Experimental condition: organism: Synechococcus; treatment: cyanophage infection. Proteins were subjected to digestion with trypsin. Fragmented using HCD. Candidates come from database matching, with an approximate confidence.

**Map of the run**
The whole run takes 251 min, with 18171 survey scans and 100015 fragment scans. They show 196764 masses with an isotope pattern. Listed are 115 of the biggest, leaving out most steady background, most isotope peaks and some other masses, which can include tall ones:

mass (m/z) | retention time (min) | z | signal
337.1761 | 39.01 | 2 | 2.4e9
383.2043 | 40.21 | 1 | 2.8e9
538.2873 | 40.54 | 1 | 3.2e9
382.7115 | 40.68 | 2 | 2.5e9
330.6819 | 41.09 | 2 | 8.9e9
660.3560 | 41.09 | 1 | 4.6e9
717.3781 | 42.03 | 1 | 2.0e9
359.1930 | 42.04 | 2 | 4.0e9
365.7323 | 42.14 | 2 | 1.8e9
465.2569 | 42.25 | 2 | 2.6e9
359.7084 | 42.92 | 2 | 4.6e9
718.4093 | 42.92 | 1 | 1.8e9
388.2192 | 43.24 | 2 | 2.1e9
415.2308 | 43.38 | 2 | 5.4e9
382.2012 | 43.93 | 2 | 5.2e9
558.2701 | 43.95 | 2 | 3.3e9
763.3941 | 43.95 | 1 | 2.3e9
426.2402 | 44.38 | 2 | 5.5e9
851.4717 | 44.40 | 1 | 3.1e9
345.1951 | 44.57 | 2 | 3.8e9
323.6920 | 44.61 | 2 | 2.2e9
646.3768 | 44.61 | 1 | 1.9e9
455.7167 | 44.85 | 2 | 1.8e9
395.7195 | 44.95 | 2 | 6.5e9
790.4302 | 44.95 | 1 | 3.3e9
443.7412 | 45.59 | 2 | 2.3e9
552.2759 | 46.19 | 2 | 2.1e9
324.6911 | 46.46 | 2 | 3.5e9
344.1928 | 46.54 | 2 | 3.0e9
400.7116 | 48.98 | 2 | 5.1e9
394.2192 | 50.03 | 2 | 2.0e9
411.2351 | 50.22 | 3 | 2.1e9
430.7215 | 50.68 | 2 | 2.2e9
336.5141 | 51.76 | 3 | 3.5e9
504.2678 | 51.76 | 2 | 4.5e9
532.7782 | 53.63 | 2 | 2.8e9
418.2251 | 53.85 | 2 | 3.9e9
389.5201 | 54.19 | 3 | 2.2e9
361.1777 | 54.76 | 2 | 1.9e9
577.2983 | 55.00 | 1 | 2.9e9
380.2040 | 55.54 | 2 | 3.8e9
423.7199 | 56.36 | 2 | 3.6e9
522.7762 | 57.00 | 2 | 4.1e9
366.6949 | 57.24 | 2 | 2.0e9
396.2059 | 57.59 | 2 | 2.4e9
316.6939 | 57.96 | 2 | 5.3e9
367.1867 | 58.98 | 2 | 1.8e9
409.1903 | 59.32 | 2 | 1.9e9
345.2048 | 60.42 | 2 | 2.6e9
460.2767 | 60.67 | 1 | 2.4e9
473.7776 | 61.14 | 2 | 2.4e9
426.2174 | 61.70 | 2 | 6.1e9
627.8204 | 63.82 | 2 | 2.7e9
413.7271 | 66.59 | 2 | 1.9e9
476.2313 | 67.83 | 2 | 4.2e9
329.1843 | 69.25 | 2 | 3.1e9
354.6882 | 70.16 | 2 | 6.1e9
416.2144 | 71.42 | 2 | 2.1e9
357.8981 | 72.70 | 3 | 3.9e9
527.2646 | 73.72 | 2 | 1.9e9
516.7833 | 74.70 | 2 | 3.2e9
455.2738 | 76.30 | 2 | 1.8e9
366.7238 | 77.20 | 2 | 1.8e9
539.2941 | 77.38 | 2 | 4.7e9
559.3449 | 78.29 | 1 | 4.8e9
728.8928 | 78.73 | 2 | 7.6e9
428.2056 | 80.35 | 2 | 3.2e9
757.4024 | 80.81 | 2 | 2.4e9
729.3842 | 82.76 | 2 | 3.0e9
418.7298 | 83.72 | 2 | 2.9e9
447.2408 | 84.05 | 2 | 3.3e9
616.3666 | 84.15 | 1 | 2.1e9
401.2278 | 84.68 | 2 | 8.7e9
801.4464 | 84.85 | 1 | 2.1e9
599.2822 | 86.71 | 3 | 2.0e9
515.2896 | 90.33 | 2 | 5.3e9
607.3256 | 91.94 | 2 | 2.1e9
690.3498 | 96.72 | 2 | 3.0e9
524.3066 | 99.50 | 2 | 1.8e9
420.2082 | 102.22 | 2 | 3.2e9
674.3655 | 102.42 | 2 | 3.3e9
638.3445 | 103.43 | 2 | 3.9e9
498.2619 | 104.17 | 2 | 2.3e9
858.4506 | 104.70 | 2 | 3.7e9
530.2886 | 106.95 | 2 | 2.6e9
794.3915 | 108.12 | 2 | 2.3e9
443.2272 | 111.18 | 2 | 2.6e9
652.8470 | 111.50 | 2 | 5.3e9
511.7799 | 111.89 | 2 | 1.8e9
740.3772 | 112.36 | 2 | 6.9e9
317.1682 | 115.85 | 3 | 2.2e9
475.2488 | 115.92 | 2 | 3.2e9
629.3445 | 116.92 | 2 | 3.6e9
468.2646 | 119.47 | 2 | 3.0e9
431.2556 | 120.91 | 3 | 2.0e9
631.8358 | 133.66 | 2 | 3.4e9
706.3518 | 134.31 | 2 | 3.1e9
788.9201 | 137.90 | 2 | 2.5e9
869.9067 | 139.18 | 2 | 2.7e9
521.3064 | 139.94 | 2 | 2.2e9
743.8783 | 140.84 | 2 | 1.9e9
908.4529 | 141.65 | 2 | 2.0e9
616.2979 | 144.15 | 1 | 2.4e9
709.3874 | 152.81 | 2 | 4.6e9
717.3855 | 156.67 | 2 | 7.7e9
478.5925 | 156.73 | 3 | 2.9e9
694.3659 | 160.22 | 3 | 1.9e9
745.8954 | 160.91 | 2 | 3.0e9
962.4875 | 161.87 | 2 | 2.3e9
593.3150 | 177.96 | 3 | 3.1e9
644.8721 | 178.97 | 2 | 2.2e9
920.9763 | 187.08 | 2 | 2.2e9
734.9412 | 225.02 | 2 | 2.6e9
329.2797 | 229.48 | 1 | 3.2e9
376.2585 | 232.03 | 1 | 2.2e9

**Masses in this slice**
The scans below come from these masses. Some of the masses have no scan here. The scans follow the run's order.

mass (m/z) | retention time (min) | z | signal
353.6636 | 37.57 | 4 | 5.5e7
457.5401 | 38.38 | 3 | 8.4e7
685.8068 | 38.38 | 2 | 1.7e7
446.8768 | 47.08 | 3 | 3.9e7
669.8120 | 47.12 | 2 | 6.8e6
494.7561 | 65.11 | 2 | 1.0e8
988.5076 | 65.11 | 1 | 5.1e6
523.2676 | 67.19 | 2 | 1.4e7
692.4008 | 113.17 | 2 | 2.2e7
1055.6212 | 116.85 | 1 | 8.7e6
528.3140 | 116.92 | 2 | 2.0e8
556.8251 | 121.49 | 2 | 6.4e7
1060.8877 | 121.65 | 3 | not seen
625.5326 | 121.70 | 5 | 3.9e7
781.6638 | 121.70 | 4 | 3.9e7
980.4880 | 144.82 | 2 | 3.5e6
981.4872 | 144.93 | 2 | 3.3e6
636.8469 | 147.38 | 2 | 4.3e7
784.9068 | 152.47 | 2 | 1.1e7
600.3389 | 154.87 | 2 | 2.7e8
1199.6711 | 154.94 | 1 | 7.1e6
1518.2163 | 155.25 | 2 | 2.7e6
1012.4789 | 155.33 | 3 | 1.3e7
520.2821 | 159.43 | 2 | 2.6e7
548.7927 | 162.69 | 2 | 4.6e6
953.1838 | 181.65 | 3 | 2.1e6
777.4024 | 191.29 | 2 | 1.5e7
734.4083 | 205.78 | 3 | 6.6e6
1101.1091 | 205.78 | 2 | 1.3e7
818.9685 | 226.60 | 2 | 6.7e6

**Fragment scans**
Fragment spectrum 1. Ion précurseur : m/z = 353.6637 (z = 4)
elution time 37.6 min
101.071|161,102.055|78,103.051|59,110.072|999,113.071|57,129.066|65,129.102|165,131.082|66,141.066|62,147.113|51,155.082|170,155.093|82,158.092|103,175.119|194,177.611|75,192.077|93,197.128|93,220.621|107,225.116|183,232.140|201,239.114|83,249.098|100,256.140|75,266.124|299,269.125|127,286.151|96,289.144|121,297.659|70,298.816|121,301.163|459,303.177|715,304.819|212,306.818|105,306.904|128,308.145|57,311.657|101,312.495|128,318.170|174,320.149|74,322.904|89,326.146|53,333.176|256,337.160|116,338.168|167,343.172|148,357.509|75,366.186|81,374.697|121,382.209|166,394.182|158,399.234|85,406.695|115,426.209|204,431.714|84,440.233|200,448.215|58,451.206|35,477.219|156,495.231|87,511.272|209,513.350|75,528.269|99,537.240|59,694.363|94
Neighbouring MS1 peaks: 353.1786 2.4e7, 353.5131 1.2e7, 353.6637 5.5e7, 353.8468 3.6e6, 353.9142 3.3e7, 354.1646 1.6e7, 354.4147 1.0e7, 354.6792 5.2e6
Best candidate: no reliable match

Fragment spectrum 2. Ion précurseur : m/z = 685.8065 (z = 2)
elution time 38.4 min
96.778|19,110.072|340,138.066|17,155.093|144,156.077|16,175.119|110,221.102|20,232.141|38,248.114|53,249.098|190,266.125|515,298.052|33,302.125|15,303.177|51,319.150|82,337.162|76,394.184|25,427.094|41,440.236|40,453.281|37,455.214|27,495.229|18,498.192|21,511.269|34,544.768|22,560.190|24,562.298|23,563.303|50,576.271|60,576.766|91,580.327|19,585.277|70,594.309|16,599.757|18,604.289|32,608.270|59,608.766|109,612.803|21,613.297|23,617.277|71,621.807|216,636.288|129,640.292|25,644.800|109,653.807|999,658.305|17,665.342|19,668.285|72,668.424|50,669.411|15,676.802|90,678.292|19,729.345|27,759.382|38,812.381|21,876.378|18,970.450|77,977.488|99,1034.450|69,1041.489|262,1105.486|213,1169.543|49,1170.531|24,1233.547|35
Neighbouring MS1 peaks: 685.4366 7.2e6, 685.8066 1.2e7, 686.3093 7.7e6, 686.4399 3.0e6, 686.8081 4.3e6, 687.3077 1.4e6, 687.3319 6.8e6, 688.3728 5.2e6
Best candidate: HQAGTM(ox)AM(ox)AHAGR
Match confidence: confident
Fragment annotation: y1 (175.119), y2 (232.141), y3 (303.177), y4 (440.236), y5 (511.269), y6 (658.305), y7 (729.345), y8 (876.378), y10 (1034.450), y11 (1105.486), y12 (1233.547), y12²⁺ (617.277), b2 (266.125), b3 (337.162), b4 (394.184), b5 (495.229), y6-CH4SO (594.309), y7-CH4SO (665.342), y8-CH4SO (812.381), y10-CH4SO (970.450), y11-CH4SO (1041.489), y12-CH4SO (1169.543), y12-CH4SO²⁺ (585.277), y12-H2O²⁺ (608.270), y12-NH3²⁺ (608.766), b2-H2O (248.114), b2-NH3 (249.098), b3-H2O (319.150), precursor-CH4SO²⁺ (653.807), precursor-H2O²⁺ (676.802), imm. H (110.072)

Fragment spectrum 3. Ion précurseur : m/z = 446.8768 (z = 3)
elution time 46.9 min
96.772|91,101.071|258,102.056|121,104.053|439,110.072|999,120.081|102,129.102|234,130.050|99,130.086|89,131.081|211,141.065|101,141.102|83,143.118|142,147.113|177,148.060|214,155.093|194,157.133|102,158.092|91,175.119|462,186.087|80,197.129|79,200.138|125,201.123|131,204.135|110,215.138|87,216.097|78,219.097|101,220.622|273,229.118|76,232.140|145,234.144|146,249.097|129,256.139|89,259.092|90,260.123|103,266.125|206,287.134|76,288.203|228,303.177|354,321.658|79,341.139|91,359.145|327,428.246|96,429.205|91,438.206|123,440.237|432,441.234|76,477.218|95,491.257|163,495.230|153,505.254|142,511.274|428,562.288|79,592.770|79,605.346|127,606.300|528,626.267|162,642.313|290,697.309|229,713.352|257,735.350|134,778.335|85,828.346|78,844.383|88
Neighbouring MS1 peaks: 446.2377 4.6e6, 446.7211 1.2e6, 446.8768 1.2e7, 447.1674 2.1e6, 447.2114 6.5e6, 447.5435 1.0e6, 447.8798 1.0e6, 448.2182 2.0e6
Compared with scan 2, this peptide measures about 31.99 Da lighter. Recurring here: scan 2's b2, b5, y1, y2, y3, y4 and y5. Shifted by that mass: scan 2's y8 to 844.383.
Best candidate: HQAGTMAMAHAGR
Match confidence: confident
Fragment annotation: y1 (175.119), y2 (232.140), y3 (303.177), y4 (440.237), y4²⁺ (220.622), y5 (511.274), y5²⁺ (256.139), y6 (642.313), y6²⁺ (321.658), y7 (713.352), y8 (844.383), b2 (266.125), b5 (495.230), b6 (626.267), b7 (697.309), b8 (828.346), y1-NH3 (158.092), y12-NH3²⁺ (592.770), b2-NH3 (249.097), b5-H2O (477.218), imm. Q (101.071), imm. M (104.053), imm. H (110.072)

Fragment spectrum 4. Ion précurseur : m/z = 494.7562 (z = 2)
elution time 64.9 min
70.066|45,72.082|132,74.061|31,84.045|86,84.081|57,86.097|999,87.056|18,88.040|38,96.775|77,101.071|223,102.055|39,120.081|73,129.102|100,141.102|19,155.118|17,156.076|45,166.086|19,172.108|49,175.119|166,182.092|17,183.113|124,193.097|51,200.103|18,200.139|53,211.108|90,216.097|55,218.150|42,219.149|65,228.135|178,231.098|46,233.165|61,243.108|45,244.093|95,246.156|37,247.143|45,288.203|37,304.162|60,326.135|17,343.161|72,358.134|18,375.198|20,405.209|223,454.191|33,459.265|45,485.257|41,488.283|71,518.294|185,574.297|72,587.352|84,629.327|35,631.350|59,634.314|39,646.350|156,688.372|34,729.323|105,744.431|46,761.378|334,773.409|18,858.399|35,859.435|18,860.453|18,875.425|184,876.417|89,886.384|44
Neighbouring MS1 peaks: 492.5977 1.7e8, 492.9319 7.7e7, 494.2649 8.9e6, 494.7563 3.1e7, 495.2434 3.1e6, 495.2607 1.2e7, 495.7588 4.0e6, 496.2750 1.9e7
Best candidate: LNDQLTER
Match confidence: confident
Fragment annotation: y1 (175.119), y2 (304.162), y3 (405.209), y4 (518.294), y5 (646.350), y6 (761.378), y7 (875.425), b2 (228.135), b3 (343.161), y5-NH3 (629.327), y7-NH3 (858.399), b2-NH3 (211.108), b3-NH3 (326.135), b4-NH3 (454.191), a2 (200.139), internal-DQ-CO (216.097), internal-TE (231.098), internal-DQ (244.093), internal-NDQ (358.134), imm. T (74.061), imm. E-H2O (84.045), imm. L/I (86.097), imm. N (87.056), imm. D (88.040), imm. Q (101.071), imm. E (102.055)

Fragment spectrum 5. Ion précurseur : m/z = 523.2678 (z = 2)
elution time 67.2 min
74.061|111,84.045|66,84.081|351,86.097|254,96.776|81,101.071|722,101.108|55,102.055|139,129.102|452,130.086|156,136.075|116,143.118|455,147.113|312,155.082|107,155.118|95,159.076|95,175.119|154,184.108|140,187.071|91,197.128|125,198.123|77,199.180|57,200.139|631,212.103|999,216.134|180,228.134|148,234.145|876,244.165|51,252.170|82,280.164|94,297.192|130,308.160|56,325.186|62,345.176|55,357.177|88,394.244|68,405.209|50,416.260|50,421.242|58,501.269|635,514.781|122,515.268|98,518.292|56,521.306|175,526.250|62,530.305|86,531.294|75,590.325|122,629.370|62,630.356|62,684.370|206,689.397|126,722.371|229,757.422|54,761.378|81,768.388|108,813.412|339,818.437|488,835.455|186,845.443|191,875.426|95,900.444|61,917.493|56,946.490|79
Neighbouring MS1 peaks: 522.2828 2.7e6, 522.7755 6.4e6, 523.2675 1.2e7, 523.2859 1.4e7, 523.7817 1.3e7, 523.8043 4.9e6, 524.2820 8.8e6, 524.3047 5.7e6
Against scan 4, this peptide measures about 57.02 Da heavier. Recurring here: that scan's y1, y3, y4, y6 and y7.
Best candidate: (cam)-LNDQLTER
Match confidence: likely
Fragment annotation: y1 (175.119), y3 (405.209), y4 (518.292), y6 (761.378), y7 (875.426), y4-NH3 (501.269), a1 (143.118), imm. T (74.061), imm. E-H2O (84.045), imm. L/I (86.097), imm. Q (101.071), imm. E (102.055)

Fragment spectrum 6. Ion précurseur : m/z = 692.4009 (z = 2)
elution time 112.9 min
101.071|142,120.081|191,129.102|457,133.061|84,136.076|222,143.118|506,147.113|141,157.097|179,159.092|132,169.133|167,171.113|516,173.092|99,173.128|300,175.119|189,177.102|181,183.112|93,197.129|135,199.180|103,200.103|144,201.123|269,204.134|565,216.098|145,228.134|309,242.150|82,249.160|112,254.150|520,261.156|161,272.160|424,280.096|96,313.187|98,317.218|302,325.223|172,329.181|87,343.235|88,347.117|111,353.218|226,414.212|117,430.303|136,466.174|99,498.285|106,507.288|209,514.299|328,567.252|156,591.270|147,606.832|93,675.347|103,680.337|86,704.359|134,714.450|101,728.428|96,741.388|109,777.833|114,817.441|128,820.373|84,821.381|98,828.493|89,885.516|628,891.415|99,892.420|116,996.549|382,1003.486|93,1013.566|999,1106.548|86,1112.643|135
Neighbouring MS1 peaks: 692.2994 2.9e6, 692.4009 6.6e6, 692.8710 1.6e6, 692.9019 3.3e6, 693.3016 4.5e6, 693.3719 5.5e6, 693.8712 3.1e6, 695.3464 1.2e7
Best candidate: not identified

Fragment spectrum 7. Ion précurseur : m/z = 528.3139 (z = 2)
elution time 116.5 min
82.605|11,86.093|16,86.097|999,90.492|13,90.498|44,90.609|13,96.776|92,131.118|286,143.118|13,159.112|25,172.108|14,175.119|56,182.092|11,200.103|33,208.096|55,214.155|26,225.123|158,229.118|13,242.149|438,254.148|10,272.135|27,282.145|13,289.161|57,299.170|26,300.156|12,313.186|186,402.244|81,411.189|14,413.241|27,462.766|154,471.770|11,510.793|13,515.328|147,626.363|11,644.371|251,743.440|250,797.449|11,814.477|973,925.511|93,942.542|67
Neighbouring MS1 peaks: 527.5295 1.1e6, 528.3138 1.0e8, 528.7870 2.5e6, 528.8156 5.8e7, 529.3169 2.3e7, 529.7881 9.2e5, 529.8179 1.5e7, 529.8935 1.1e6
Best candidate: IQAVELINR
Match confidence: confident
Fragment annotation: y1 (175.119), y2 (289.161), y3 (402.244), y4 (515.328), y5 (644.371), y6 (743.440), y7 (814.477), y8 (942.542), y8²⁺ (471.770), b2 (242.149), b3 (313.186), y2-NH3 (272.135), y5-H2O (626.363), y7-NH3 (797.449), y8-NH3 (925.511), y8-H2O²⁺ (462.766), b2-NH3 (225.123), a2 (214.155), internal-QA-CO (172.108), internal-QA (200.103), internal-VE (229.118), internal-AVE-H2O (282.145), internal-QAV (299.170), internal-AVE (300.156), internal-AVEL (413.241), imm. L/I (86.097)

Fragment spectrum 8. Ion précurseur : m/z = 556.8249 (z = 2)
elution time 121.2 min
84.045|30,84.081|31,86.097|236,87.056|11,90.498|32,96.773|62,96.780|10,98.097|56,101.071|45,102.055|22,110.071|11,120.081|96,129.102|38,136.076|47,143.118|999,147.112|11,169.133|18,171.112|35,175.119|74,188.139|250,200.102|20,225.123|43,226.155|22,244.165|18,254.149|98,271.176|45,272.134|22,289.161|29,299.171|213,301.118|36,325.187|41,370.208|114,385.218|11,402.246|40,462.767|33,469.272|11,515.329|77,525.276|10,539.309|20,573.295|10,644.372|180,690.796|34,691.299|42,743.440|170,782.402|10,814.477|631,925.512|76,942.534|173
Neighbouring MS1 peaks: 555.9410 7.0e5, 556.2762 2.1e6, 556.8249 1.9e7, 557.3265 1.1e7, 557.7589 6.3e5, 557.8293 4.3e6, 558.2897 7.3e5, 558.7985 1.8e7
Relative to scan 7, the neutral mass is about 57.02 Da heavier. Shared peaks include that scan's y1, y2, y3, y4, y5, y6, y7 and y8. Shifted by that mass: scan 7's b2 to 299.171, b3 to 370.208.
Best candidate: (cam)-IQAVELINR
Match confidence: probable
Fragment annotation: y1 (175.119), y2 (289.161), y3 (402.246), y4 (515.329), y5 (644.372), y6 (743.440), y7 (814.477), y8 (942.534), b1 (171.112), b2 (299.171), b3 (370.208), b4 (469.272), y2-NH3 (272.134), y3-NH3 (385.218), y8-NH3 (925.512), y8-H2O²⁺ (462.767), a1 (143.118), a2 (271.176), internal-QA (200.102), imm. E-H2O (84.045), imm. L/I (86.097), imm. N (87.056), imm. Q (101.071), imm. E (102.055)

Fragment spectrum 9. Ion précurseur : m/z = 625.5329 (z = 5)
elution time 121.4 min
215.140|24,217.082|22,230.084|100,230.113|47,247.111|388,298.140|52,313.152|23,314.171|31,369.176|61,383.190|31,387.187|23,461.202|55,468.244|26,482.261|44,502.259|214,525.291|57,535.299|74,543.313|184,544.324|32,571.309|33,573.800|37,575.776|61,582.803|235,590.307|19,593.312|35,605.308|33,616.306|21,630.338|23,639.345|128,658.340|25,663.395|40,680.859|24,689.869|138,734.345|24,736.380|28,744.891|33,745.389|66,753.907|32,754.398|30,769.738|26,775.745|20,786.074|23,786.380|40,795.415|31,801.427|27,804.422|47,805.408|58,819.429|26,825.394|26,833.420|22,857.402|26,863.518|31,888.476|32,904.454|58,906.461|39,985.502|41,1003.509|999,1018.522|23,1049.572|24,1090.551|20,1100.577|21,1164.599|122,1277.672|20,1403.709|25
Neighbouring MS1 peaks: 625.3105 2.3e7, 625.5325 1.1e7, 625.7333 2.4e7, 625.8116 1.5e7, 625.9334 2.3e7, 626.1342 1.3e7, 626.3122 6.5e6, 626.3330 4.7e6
Best candidate: AIESVAVEPSHSPVITQTIN(deam)GETVKPGPHK
Match confidence: probable
Fragment annotation: y5 (535.299), y6 (663.395), y8 (863.518), y10 (1049.572), y10²⁺ (525.291), y11 (1164.599), y11²⁺ (582.803), y12²⁺ (639.345), y13²⁺ (689.869), y15²⁺ (804.422), y22³⁺ (775.745), b3 (314.171), b6 (571.309), b14 (1403.709), y11-H2O²⁺ (573.800), y12-H2O²⁺ (630.338), y13-H2O²⁺ (680.859), y14-H2O²⁺ (744.891), y14-NH3²⁺ (745.389), y15-H2O²⁺ (795.415), b4-H2O (383.190), b5-H2O (482.261), a6 (543.313), internal-ESVA (387.187), internal-PSHSPV (605.308)

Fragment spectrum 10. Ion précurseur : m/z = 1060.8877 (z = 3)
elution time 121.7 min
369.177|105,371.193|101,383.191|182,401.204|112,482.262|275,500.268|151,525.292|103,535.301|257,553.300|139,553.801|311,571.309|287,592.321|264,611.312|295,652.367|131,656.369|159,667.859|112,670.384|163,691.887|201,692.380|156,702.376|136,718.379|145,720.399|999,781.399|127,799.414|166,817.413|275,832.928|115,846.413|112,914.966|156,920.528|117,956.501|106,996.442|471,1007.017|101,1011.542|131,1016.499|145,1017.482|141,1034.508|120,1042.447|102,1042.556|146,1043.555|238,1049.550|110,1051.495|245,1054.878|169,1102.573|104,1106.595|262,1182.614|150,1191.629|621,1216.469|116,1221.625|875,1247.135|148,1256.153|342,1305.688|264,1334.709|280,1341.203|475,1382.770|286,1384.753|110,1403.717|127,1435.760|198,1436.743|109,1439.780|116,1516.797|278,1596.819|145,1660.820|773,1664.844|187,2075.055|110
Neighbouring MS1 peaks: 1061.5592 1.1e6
Best candidate: AIESVAVEPSHSPVITQTINGETVK(cm)PGPHK
Match confidence: unlikely
Fragment annotation: y5 (535.301), y11 (1221.625), y11²⁺ (611.312), y12 (1334.709), y12²⁺ (667.859), y13 (1435.760), y13²⁺ (718.379), y15 (1664.844), y15²⁺ (832.928), y22²⁺ (1191.629), y23²⁺ (1256.153), y24²⁺ (1305.688), y25²⁺ (1341.203), y27³⁺ (956.501), b4 (401.204), b5 (500.268), b6 (571.309), b7 (670.384), b8 (799.414), b14 (1403.717), b15 (1516.797), y22-H2O²⁺ (1182.614), y23-H2O²⁺ (1247.135), b4-H2O (383.191), b5-H2O (482.262), b6-H2O (553.300), b7-H2O (652.367), b8-H2O (781.399), b11-H2O (1102.573), b18-H2O²⁺ (914.966), precursor-H2O³⁺ (1054.878)

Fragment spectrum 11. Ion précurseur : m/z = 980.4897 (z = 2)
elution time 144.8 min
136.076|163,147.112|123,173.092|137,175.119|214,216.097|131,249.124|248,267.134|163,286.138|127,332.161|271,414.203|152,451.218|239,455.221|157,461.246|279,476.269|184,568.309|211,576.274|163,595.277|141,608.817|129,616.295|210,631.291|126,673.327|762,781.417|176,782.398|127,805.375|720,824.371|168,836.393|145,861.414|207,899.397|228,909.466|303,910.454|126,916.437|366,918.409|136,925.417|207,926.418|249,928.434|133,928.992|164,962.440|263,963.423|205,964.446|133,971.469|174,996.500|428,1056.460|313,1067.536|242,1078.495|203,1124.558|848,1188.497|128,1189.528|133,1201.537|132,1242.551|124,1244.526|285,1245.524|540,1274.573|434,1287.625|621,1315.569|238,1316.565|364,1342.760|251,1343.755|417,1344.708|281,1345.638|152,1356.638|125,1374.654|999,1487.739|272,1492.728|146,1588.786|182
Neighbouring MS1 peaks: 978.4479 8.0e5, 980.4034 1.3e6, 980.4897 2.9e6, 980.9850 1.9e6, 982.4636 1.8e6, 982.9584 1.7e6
Best candidate: VGSQTLSYGASGAGTFSLEK
Match confidence: confident
Fragment annotation: y1 (147.112), y4 (476.269), y9 (909.466), y10 (996.500), y11 (1067.536), y12 (1124.558), y13 (1287.625), y14 (1374.654), y15 (1487.739), y16 (1588.786), y14-H2O (1356.638), b5-H2O (455.221), b6-H2O (568.309), internal-GAS (216.097), imm. Y (136.076)

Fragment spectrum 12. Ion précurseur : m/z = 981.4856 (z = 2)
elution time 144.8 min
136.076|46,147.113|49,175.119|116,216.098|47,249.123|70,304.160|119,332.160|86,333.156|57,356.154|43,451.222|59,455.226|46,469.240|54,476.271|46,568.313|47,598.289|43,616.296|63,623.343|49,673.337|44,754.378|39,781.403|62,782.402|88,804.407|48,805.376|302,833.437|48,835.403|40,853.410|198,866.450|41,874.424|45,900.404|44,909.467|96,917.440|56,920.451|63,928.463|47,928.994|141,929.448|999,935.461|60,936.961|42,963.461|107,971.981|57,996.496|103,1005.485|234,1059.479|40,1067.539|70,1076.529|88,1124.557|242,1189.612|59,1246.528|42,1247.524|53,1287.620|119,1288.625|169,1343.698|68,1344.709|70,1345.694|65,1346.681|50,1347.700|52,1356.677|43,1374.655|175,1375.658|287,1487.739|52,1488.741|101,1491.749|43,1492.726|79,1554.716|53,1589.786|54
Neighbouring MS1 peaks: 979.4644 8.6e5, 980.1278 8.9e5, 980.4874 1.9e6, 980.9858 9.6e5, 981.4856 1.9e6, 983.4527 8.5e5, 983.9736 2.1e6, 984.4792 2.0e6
Best candidate: VGSQTLSYGASGAGTFSLEK isolated at M+2
Match confidence: confident
Fragment annotation: y1 (147.113), y4 (476.271), y5 (623.343), y7 (781.403), y9 (909.467), y10 (996.496), y11 (1067.539), y12 (1124.557), y13 (1287.620), y14 (1374.655), y15 (1487.739), b5-H2O (455.226), b6-H2O (568.313), b17-NH3 (1554.716), precursor-NH3²⁺ (971.981), internal-GAS (216.098), imm. Y (136.076), y7 M+1 (782.402), y13 M+1 (1288.625), y14 M+1 (1375.658), y15 M+1 (1488.741)

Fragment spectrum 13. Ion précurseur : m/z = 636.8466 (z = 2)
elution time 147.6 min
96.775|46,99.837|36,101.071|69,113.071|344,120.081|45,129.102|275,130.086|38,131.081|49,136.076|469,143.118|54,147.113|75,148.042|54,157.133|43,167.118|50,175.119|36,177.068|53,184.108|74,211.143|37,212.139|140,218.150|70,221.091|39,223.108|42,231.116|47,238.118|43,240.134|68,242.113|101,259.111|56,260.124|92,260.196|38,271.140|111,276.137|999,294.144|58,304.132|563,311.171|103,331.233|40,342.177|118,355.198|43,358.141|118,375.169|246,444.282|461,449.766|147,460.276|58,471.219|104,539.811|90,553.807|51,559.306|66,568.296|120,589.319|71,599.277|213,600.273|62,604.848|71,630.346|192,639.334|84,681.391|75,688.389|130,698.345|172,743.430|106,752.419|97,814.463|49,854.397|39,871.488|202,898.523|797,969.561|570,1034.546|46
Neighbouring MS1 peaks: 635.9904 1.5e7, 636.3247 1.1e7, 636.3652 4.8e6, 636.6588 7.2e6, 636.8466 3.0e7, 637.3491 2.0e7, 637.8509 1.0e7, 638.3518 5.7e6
Best candidate: (cam)-M(ox)VAPIVEEIAK
Match confidence: unlikely
Fragment annotation: y1 (147.113), y2 (218.150), y3 (331.233), y4 (460.276), y5 (589.319), y6 (688.389), y8 (898.523), y8²⁺ (449.766), y9 (969.561), b2 (304.132), b3 (375.169), y1-H2O (129.102), y1-NH3 (130.086), b2-CH4SO (240.134), b3-CH4SO (311.171), a1 (177.068), a2 (276.137), precursor-CH4SO²⁺ (604.848), internal-PI (211.143), internal-PIVEE (568.296)

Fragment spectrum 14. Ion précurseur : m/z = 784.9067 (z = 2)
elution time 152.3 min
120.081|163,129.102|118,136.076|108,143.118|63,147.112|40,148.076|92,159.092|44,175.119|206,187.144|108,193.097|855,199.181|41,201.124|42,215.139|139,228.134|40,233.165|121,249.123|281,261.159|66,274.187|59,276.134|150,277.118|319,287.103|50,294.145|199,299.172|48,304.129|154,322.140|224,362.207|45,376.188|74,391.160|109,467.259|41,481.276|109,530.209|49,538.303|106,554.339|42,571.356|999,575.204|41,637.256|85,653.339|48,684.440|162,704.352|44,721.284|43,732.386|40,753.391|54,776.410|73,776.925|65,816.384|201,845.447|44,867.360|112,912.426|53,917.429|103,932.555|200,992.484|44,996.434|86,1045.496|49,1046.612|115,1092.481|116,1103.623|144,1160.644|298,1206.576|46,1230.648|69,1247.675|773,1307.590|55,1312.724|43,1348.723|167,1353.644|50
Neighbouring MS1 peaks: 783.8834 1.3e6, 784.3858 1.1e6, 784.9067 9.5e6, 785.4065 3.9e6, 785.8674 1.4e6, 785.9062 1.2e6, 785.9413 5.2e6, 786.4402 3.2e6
Best candidate: (cam)-YTSGGNFTIPTVVR
Match confidence: likely
Fragment annotation: y1 (175.119), y2 (274.187), y5 (571.356), y6 (684.440), y8 (932.555), y10 (1103.623), y11 (1160.644), y12 (1247.675), y13 (1348.723), b2 (322.140), b6 (637.256), y12-NH3 (1230.648), b2-H2O (304.129), b3-H2O (391.160), b8-H2O (867.360), a1 (193.097), a2 (294.145), internal-TI-CO (187.144), internal-TV (201.124), internal-TI (215.139), internal-FT (249.123), internal-FTI (362.207), imm. F (120.081), imm. Y (136.076)

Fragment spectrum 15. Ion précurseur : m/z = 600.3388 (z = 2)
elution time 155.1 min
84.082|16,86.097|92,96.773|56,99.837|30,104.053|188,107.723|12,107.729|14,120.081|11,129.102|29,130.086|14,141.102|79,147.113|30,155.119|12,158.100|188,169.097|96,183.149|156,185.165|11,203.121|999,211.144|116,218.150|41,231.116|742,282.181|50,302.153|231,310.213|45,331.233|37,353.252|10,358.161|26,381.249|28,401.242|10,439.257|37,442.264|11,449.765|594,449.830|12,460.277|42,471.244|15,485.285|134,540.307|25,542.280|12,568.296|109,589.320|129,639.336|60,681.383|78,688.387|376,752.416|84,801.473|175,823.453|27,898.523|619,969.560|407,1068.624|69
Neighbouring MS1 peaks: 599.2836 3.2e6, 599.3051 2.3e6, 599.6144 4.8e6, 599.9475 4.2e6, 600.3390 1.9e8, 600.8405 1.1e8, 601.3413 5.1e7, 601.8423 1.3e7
Best candidate: MVAPIVEEIAK
Match confidence: confident
Fragment annotation: y1 (147.113), y2 (218.150), y3 (331.233), y4 (460.277), y5 (589.320), y6 (688.387), y7 (801.473), y7²⁺ (401.242), y8 (898.523), y8²⁺ (449.765), y9 (969.560), y9²⁺ (485.285), y10 (1068.624), b2 (231.116), b3 (302.153), y1-H2O (129.102), y1-NH3 (130.086), y4-H2O (442.264), a2 (203.121), internal-AP-CO (141.102), internal-AP (169.097), internal-PI-CO (183.149), internal-PI (211.144), internal-API (282.181), internal-PIV (310.213), internal-VEE (358.161), internal-VAPI (381.249), internal-PIVE (439.257), internal-IVEE (471.244), internal-PIVEE (568.296), internal-PIVEEI (681.383), imm. K-NH3 (84.082), imm. L/I (86.097), imm. M (104.053)

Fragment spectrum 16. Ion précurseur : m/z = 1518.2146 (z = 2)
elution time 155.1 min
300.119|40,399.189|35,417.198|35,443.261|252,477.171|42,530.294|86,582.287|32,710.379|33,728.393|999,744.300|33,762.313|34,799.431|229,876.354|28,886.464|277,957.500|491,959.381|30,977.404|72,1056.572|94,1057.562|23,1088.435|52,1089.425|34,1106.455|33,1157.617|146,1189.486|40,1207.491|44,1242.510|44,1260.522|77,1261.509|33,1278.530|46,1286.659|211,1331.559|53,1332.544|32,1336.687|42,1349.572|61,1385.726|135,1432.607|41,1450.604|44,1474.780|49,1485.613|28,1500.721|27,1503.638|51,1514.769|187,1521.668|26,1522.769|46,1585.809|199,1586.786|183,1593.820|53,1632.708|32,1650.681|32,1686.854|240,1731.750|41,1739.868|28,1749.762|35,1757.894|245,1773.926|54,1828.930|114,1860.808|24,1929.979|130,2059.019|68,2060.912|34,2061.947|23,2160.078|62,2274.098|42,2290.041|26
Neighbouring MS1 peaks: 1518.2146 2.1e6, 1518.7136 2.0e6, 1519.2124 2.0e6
Best candidate: DTTVTDENTETAATAEVETVASAPTSPAQK
Match confidence: confident
Fragment annotation: y4 (443.261), y5 (530.294), y7 (728.393), y8 (799.431), y9 (886.464), y10 (957.500), y11 (1056.572), y12 (1157.617), y13 (1286.659), y14 (1385.726), y15 (1514.769), y16 (1585.809), y17 (1686.854), y18 (1757.894), y19 (1828.930), y20 (1929.979), y21 (2059.019), y22 (2160.078), y23 (2274.098), b4 (417.198), b7 (762.313), b8 (876.354), b9 (977.404), b10 (1106.455), b11 (1207.491), b12 (1278.530), b13 (1349.572), b15 (1521.668), b17 (1749.762), y7-H2O (710.379), y18-H2O (1739.868), b3-H2O (300.119), b4-H2O (399.189), b7-H2O (744.300), b10-H2O (1088.435), b10-NH3 (1089.425), b11-H2O (1189.486), b12-H2O (1260.522), b12-NH3 (1261.509), b13-H2O (1331.559), b13-NH3 (1332.544), b14-H2O (1432.607), b15-H2O (1503.638), b17-H2O (1731.750), b18-H2O (1860.808), b20-H2O (2060.912), b23-H2O (2290.041), internal-PTSPAQ (582.287)

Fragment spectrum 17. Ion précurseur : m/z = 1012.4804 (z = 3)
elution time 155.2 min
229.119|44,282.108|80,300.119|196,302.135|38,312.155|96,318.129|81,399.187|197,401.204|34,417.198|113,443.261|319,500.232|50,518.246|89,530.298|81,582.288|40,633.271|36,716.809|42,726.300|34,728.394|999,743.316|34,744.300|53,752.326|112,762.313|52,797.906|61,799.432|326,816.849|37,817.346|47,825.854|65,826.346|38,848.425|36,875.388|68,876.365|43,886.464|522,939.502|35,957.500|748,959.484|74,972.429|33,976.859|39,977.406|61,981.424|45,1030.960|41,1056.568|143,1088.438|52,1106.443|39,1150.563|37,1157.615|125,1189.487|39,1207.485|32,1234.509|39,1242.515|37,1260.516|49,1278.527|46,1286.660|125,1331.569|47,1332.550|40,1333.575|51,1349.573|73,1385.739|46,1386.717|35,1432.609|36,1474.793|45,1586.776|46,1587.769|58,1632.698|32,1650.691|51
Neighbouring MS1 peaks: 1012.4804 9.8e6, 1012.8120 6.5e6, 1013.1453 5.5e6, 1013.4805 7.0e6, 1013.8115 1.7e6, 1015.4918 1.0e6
Same neutral mass as scan 16, in a different charge state and at about the same time. Recurring here: scan 16's y7, y8, y9, y10, y11, y12, y13 and y14.
Best candidate: DTTVTDENTETAATAEVETVASAPTSPAQK
Match confidence: confident
Fragment annotation: y4 (443.261), y5 (530.298), y7 (728.394), y8 (799.432), y9 (886.464), y10 (957.500), y11 (1056.568), y12 (1157.615), y13 (1286.660), y14 (1385.739), b3 (318.129), b4 (417.198), b5 (518.246), b6 (633.271), b7 (762.313), b8 (876.365), b9 (977.406), b10 (1106.443), b11 (1207.485), b12 (1278.527), b13 (1349.573), b16 (1650.691), b3-H2O (300.119), b4-H2O (399.187), b5-H2O (500.232), b7-H2O (744.300), b10-H2O (1088.438), b11-H2O (1189.487), b12-H2O (1260.516), b13-H2O (1331.569), b13-NH3 (1332.550), b14-H2O (1432.609), b16-H2O (1632.698), internal-EV (229.119), internal-ETA (302.135), internal-TAEV (401.204), internal-PTSPAQ (582.288)

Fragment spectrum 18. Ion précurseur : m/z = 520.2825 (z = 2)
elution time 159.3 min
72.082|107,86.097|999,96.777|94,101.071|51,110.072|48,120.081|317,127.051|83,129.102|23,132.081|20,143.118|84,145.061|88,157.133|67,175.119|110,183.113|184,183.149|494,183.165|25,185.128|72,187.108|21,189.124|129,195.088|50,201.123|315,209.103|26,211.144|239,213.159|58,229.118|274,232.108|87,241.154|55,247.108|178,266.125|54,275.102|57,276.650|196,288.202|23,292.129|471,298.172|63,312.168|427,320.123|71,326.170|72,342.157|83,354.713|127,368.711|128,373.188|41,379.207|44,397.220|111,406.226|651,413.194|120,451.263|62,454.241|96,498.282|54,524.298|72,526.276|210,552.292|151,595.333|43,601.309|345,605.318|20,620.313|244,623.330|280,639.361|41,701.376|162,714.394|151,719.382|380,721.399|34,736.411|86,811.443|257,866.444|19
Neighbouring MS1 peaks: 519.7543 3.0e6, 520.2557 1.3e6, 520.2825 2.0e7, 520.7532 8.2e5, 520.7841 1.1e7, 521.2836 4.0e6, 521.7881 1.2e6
Best candidate: LDPLFGHALG
Match confidence: confident
Fragment annotation: y2 (189.124), y4 (397.220), y5 (454.241), y6 (601.309), y7 (714.394), y8 (811.443), y8²⁺ (406.226), b2 (229.118), b3 (326.170), y4-H2O (379.207), a2 (201.123), a3 (298.172), internal-GHA (266.125), internal-FGH (342.157), internal-FGHA (413.194), internal-PLFGH (552.292), internal-PLFGHA (623.330), imm. L/I (86.097), imm. H (110.072), imm. F (120.081)

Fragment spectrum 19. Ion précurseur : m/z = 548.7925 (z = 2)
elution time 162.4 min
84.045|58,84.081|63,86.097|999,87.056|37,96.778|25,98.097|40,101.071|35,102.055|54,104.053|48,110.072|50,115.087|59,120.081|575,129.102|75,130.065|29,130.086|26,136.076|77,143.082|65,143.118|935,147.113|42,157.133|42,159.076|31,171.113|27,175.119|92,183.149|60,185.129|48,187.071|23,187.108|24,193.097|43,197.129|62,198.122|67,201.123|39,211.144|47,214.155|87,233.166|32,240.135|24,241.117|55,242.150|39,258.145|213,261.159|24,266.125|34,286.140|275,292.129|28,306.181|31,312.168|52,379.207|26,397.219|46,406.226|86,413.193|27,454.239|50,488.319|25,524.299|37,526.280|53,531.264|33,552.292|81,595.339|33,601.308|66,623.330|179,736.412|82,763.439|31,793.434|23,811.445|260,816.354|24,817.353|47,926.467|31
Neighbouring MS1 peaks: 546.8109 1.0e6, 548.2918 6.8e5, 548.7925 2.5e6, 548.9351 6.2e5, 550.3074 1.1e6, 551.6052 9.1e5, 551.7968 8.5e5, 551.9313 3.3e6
Relative to scan 18, this peptide measures about 57.02 Da heavier. The peaks in common include that scan's y4, y5, y6, y8 and y8²⁺. Shifted by that mass: scan 18's b2 to 286.140.
Best candidate: (cam)-LDPLFGHALG
Match confidence: probable
Fragment annotation: y4 (397.219), y5 (454.239), y6 (601.308), y8 (811.445), y8²⁺ (406.226), y9 (926.467), b1 (171.113), b2 (286.140), y3-H2O (242.150), y4-H2O (379.207), a1 (143.118), a2 (258.145), internal-AL-CO (157.133), internal-PL-CO (183.149), internal-AL (185.129), internal-PL (211.144), internal-LF-CO (233.166), internal-LF (261.159), internal-GHA (266.125), internal-FGHA (413.193), internal-PLFGH (552.292), internal-PLFGHA (623.330), imm. L/I (86.097), imm. H (110.072), imm. F (120.081)

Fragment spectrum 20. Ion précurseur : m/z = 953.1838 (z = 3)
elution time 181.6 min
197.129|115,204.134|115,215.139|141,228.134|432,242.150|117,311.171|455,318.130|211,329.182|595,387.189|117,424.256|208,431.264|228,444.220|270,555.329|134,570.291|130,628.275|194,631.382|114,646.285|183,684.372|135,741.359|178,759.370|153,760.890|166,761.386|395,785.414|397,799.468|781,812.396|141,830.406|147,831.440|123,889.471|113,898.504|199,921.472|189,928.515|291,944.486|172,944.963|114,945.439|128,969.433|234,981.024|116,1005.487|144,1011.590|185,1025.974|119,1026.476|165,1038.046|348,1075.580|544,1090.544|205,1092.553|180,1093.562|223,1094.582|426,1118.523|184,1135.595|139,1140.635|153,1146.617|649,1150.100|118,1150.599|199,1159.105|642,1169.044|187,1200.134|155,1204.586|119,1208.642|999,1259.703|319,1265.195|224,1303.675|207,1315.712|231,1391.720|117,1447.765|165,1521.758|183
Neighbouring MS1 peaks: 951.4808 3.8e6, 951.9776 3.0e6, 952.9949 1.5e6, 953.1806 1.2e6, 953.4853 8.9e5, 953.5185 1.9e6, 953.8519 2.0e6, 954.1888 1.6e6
Best candidate: LNTIVELNSNTINKYELITETGHLK
Match confidence: confident
Fragment annotation: y5 (555.329), y6 (684.372), y7 (785.414), y8 (898.504), y9 (1011.590), y10 (1140.635), y11 (1303.675), y17²⁺ (981.024), y18²⁺ (1038.046), y19²⁺ (1094.582), y20²⁺ (1159.105), y21²⁺ (1208.642), y22²⁺ (1265.195), y23²⁺ (1315.712), b2 (228.134), b3 (329.182), y16-H2O²⁺ (928.515), y20-H2O²⁺ (1150.100), y20-NH3²⁺ (1150.599), y21-NH3²⁺ (1200.134), b3-H2O (311.171), b4-H2O (424.256), internal-TI-H2O (197.129), internal-TI (215.139)

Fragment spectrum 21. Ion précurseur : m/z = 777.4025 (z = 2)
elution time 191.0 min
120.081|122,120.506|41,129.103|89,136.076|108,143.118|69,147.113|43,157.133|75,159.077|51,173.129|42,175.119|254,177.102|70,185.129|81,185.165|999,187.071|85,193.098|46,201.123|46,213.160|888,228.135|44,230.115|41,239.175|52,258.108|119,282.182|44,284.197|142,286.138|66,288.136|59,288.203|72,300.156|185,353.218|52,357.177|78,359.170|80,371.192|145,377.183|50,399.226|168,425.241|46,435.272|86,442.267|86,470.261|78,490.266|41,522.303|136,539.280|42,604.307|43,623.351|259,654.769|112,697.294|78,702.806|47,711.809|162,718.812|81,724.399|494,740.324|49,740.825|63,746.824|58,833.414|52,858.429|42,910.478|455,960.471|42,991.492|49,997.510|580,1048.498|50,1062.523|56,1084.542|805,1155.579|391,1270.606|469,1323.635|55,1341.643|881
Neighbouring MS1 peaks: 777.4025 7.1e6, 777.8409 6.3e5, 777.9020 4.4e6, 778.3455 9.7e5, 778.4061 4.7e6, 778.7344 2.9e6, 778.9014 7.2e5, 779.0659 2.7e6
Best candidate: VLADASSWTTSFLR
Match confidence: confident
Fragment annotation: y1 (175.119), y2 (288.203), y3 (435.272), y4 (522.303), y5 (623.351), y6 (724.399), y7 (910.478), y8 (997.510), y9 (1084.542), y10 (1155.579), y11 (1270.606), y12 (1341.643), b2 (213.160), b3 (284.197), b4 (399.226), b5 (470.261), y12-H2O (1323.635), b6-H2O (539.280), a2 (185.165), a5 (442.267), internal-LA-CO (157.133), internal-AS (159.077), internal-LA (185.129), internal-AD (187.071), internal-ADA (258.108), internal-WT (288.136), internal-LAD (300.156), internal-LADA (371.192), imm. F (120.081)

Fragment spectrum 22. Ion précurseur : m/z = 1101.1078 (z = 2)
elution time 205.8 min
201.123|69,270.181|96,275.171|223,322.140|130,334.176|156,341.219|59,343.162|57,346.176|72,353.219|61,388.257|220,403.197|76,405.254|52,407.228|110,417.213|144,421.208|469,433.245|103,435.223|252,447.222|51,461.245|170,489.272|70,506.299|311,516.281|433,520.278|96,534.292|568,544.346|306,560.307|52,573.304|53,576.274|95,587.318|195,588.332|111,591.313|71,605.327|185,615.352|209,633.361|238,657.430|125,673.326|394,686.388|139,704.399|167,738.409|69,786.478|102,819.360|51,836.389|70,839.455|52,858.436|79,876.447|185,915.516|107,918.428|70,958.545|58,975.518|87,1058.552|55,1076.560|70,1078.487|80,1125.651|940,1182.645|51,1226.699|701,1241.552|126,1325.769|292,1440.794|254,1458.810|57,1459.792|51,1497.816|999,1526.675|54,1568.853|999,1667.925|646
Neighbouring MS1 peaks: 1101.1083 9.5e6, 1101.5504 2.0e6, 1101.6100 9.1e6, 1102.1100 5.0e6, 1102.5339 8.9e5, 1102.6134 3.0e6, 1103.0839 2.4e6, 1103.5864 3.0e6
Best candidate: VTYGIVAGDVTPIEEIGVIGAK
Match confidence: confident
Fragment annotation: y3 (275.171), y4 (388.257), y6 (544.346), y7 (657.430), y8 (786.478), y9 (915.516), y11 (1125.651), y12 (1226.699), y13 (1325.769), y14 (1440.794), y15 (1497.816), y16 (1568.853), y17 (1667.925), b2 (201.123), b4 (421.208), b5 (534.292), b6 (633.361), b7 (704.399), b9 (876.447), b10 (975.518), b11 (1076.560), b3-H2O (346.176), b4-H2O (403.197), b5-H2O (516.281), b6-H2O (615.352), b7-H2O (686.388), b9-H2O (858.436), b11-H2O (1058.552), a5 (506.299), internal-GIV (270.181), internal-TYG (322.140), internal-YGI (334.176), internal-GIVA (341.219), internal-VAGD (343.162), internal-YGIV (433.245), internal-TYGI (435.223)

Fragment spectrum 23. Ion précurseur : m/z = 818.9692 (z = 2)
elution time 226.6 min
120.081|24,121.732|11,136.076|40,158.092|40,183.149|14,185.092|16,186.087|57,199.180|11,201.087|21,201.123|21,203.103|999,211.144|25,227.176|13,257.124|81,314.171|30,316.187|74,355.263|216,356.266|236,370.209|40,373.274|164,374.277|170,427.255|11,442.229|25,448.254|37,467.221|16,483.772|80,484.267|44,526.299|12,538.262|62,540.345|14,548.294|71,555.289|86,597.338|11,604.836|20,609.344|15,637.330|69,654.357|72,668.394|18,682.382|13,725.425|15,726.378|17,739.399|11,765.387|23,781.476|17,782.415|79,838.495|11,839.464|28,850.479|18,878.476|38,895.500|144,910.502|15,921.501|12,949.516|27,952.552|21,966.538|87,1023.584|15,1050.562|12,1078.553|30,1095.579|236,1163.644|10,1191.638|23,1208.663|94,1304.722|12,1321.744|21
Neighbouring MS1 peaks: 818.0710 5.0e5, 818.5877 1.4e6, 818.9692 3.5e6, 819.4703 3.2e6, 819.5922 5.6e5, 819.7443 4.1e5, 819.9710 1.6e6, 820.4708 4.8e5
Best candidate: not identified

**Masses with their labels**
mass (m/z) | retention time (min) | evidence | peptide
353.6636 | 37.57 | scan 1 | unlabelled
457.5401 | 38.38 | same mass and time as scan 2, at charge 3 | HQAGTM(ox)AM(ox)AHAGR
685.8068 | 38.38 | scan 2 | HQAGTM(ox)AM(ox)AHAGR
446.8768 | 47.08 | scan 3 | HQAGTMAMAHAGR
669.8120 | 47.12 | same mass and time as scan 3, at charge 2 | HQAGTMAMAHAGR
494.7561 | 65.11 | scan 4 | LNDQLTER
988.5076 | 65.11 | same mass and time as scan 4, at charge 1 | LNDQLTER
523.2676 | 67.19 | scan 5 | (cam)-LNDQLTER (uncertain)
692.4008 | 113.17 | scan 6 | unlabelled
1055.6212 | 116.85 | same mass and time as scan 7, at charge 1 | IQAVELINR
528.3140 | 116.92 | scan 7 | IQAVELINR
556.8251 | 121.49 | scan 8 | (cam)-IQAVELINR
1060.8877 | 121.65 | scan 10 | AIESVAVEPSHSPVITQTINGETVK(cm)PGPHK (only a guess)
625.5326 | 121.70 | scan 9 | AIESVAVEPSHSPVITQTIN(deam)GETVKPGPHK
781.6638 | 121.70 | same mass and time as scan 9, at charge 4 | AIESVAVEPSHSPVITQTIN(deam)GETVKPGPHK
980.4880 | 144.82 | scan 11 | VGSQTLSYGASGAGTFSLEK
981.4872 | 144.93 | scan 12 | VGSQTLSYGASGAGTFSLEK isolated at M+2
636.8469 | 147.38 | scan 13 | (cam)-M(ox)VAPIVEEIAK (only a guess)
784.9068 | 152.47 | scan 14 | (cam)-YTSGGNFTIPTVVR (uncertain)
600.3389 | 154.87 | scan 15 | MVAPIVEEIAK
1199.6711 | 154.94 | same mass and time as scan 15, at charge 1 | MVAPIVEEIAK
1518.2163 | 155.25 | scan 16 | DTTVTDENTETAATAEVETVASAPTSPAQK
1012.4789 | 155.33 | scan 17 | DTTVTDENTETAATAEVETVASAPTSPAQK
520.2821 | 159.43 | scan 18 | LDPLFGHALG
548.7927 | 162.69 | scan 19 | (cam)-LDPLFGHALG
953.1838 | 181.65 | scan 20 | LNTIVELNSNTINKYELITETGHLK
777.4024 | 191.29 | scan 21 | VLADASSWTTSFLR
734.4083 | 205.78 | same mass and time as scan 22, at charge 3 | VTYGIVAGDVTPIEEIGVIGAK
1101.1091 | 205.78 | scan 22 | VTYGIVAGDVTPIEEIGVIGAK
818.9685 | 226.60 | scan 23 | unlabelled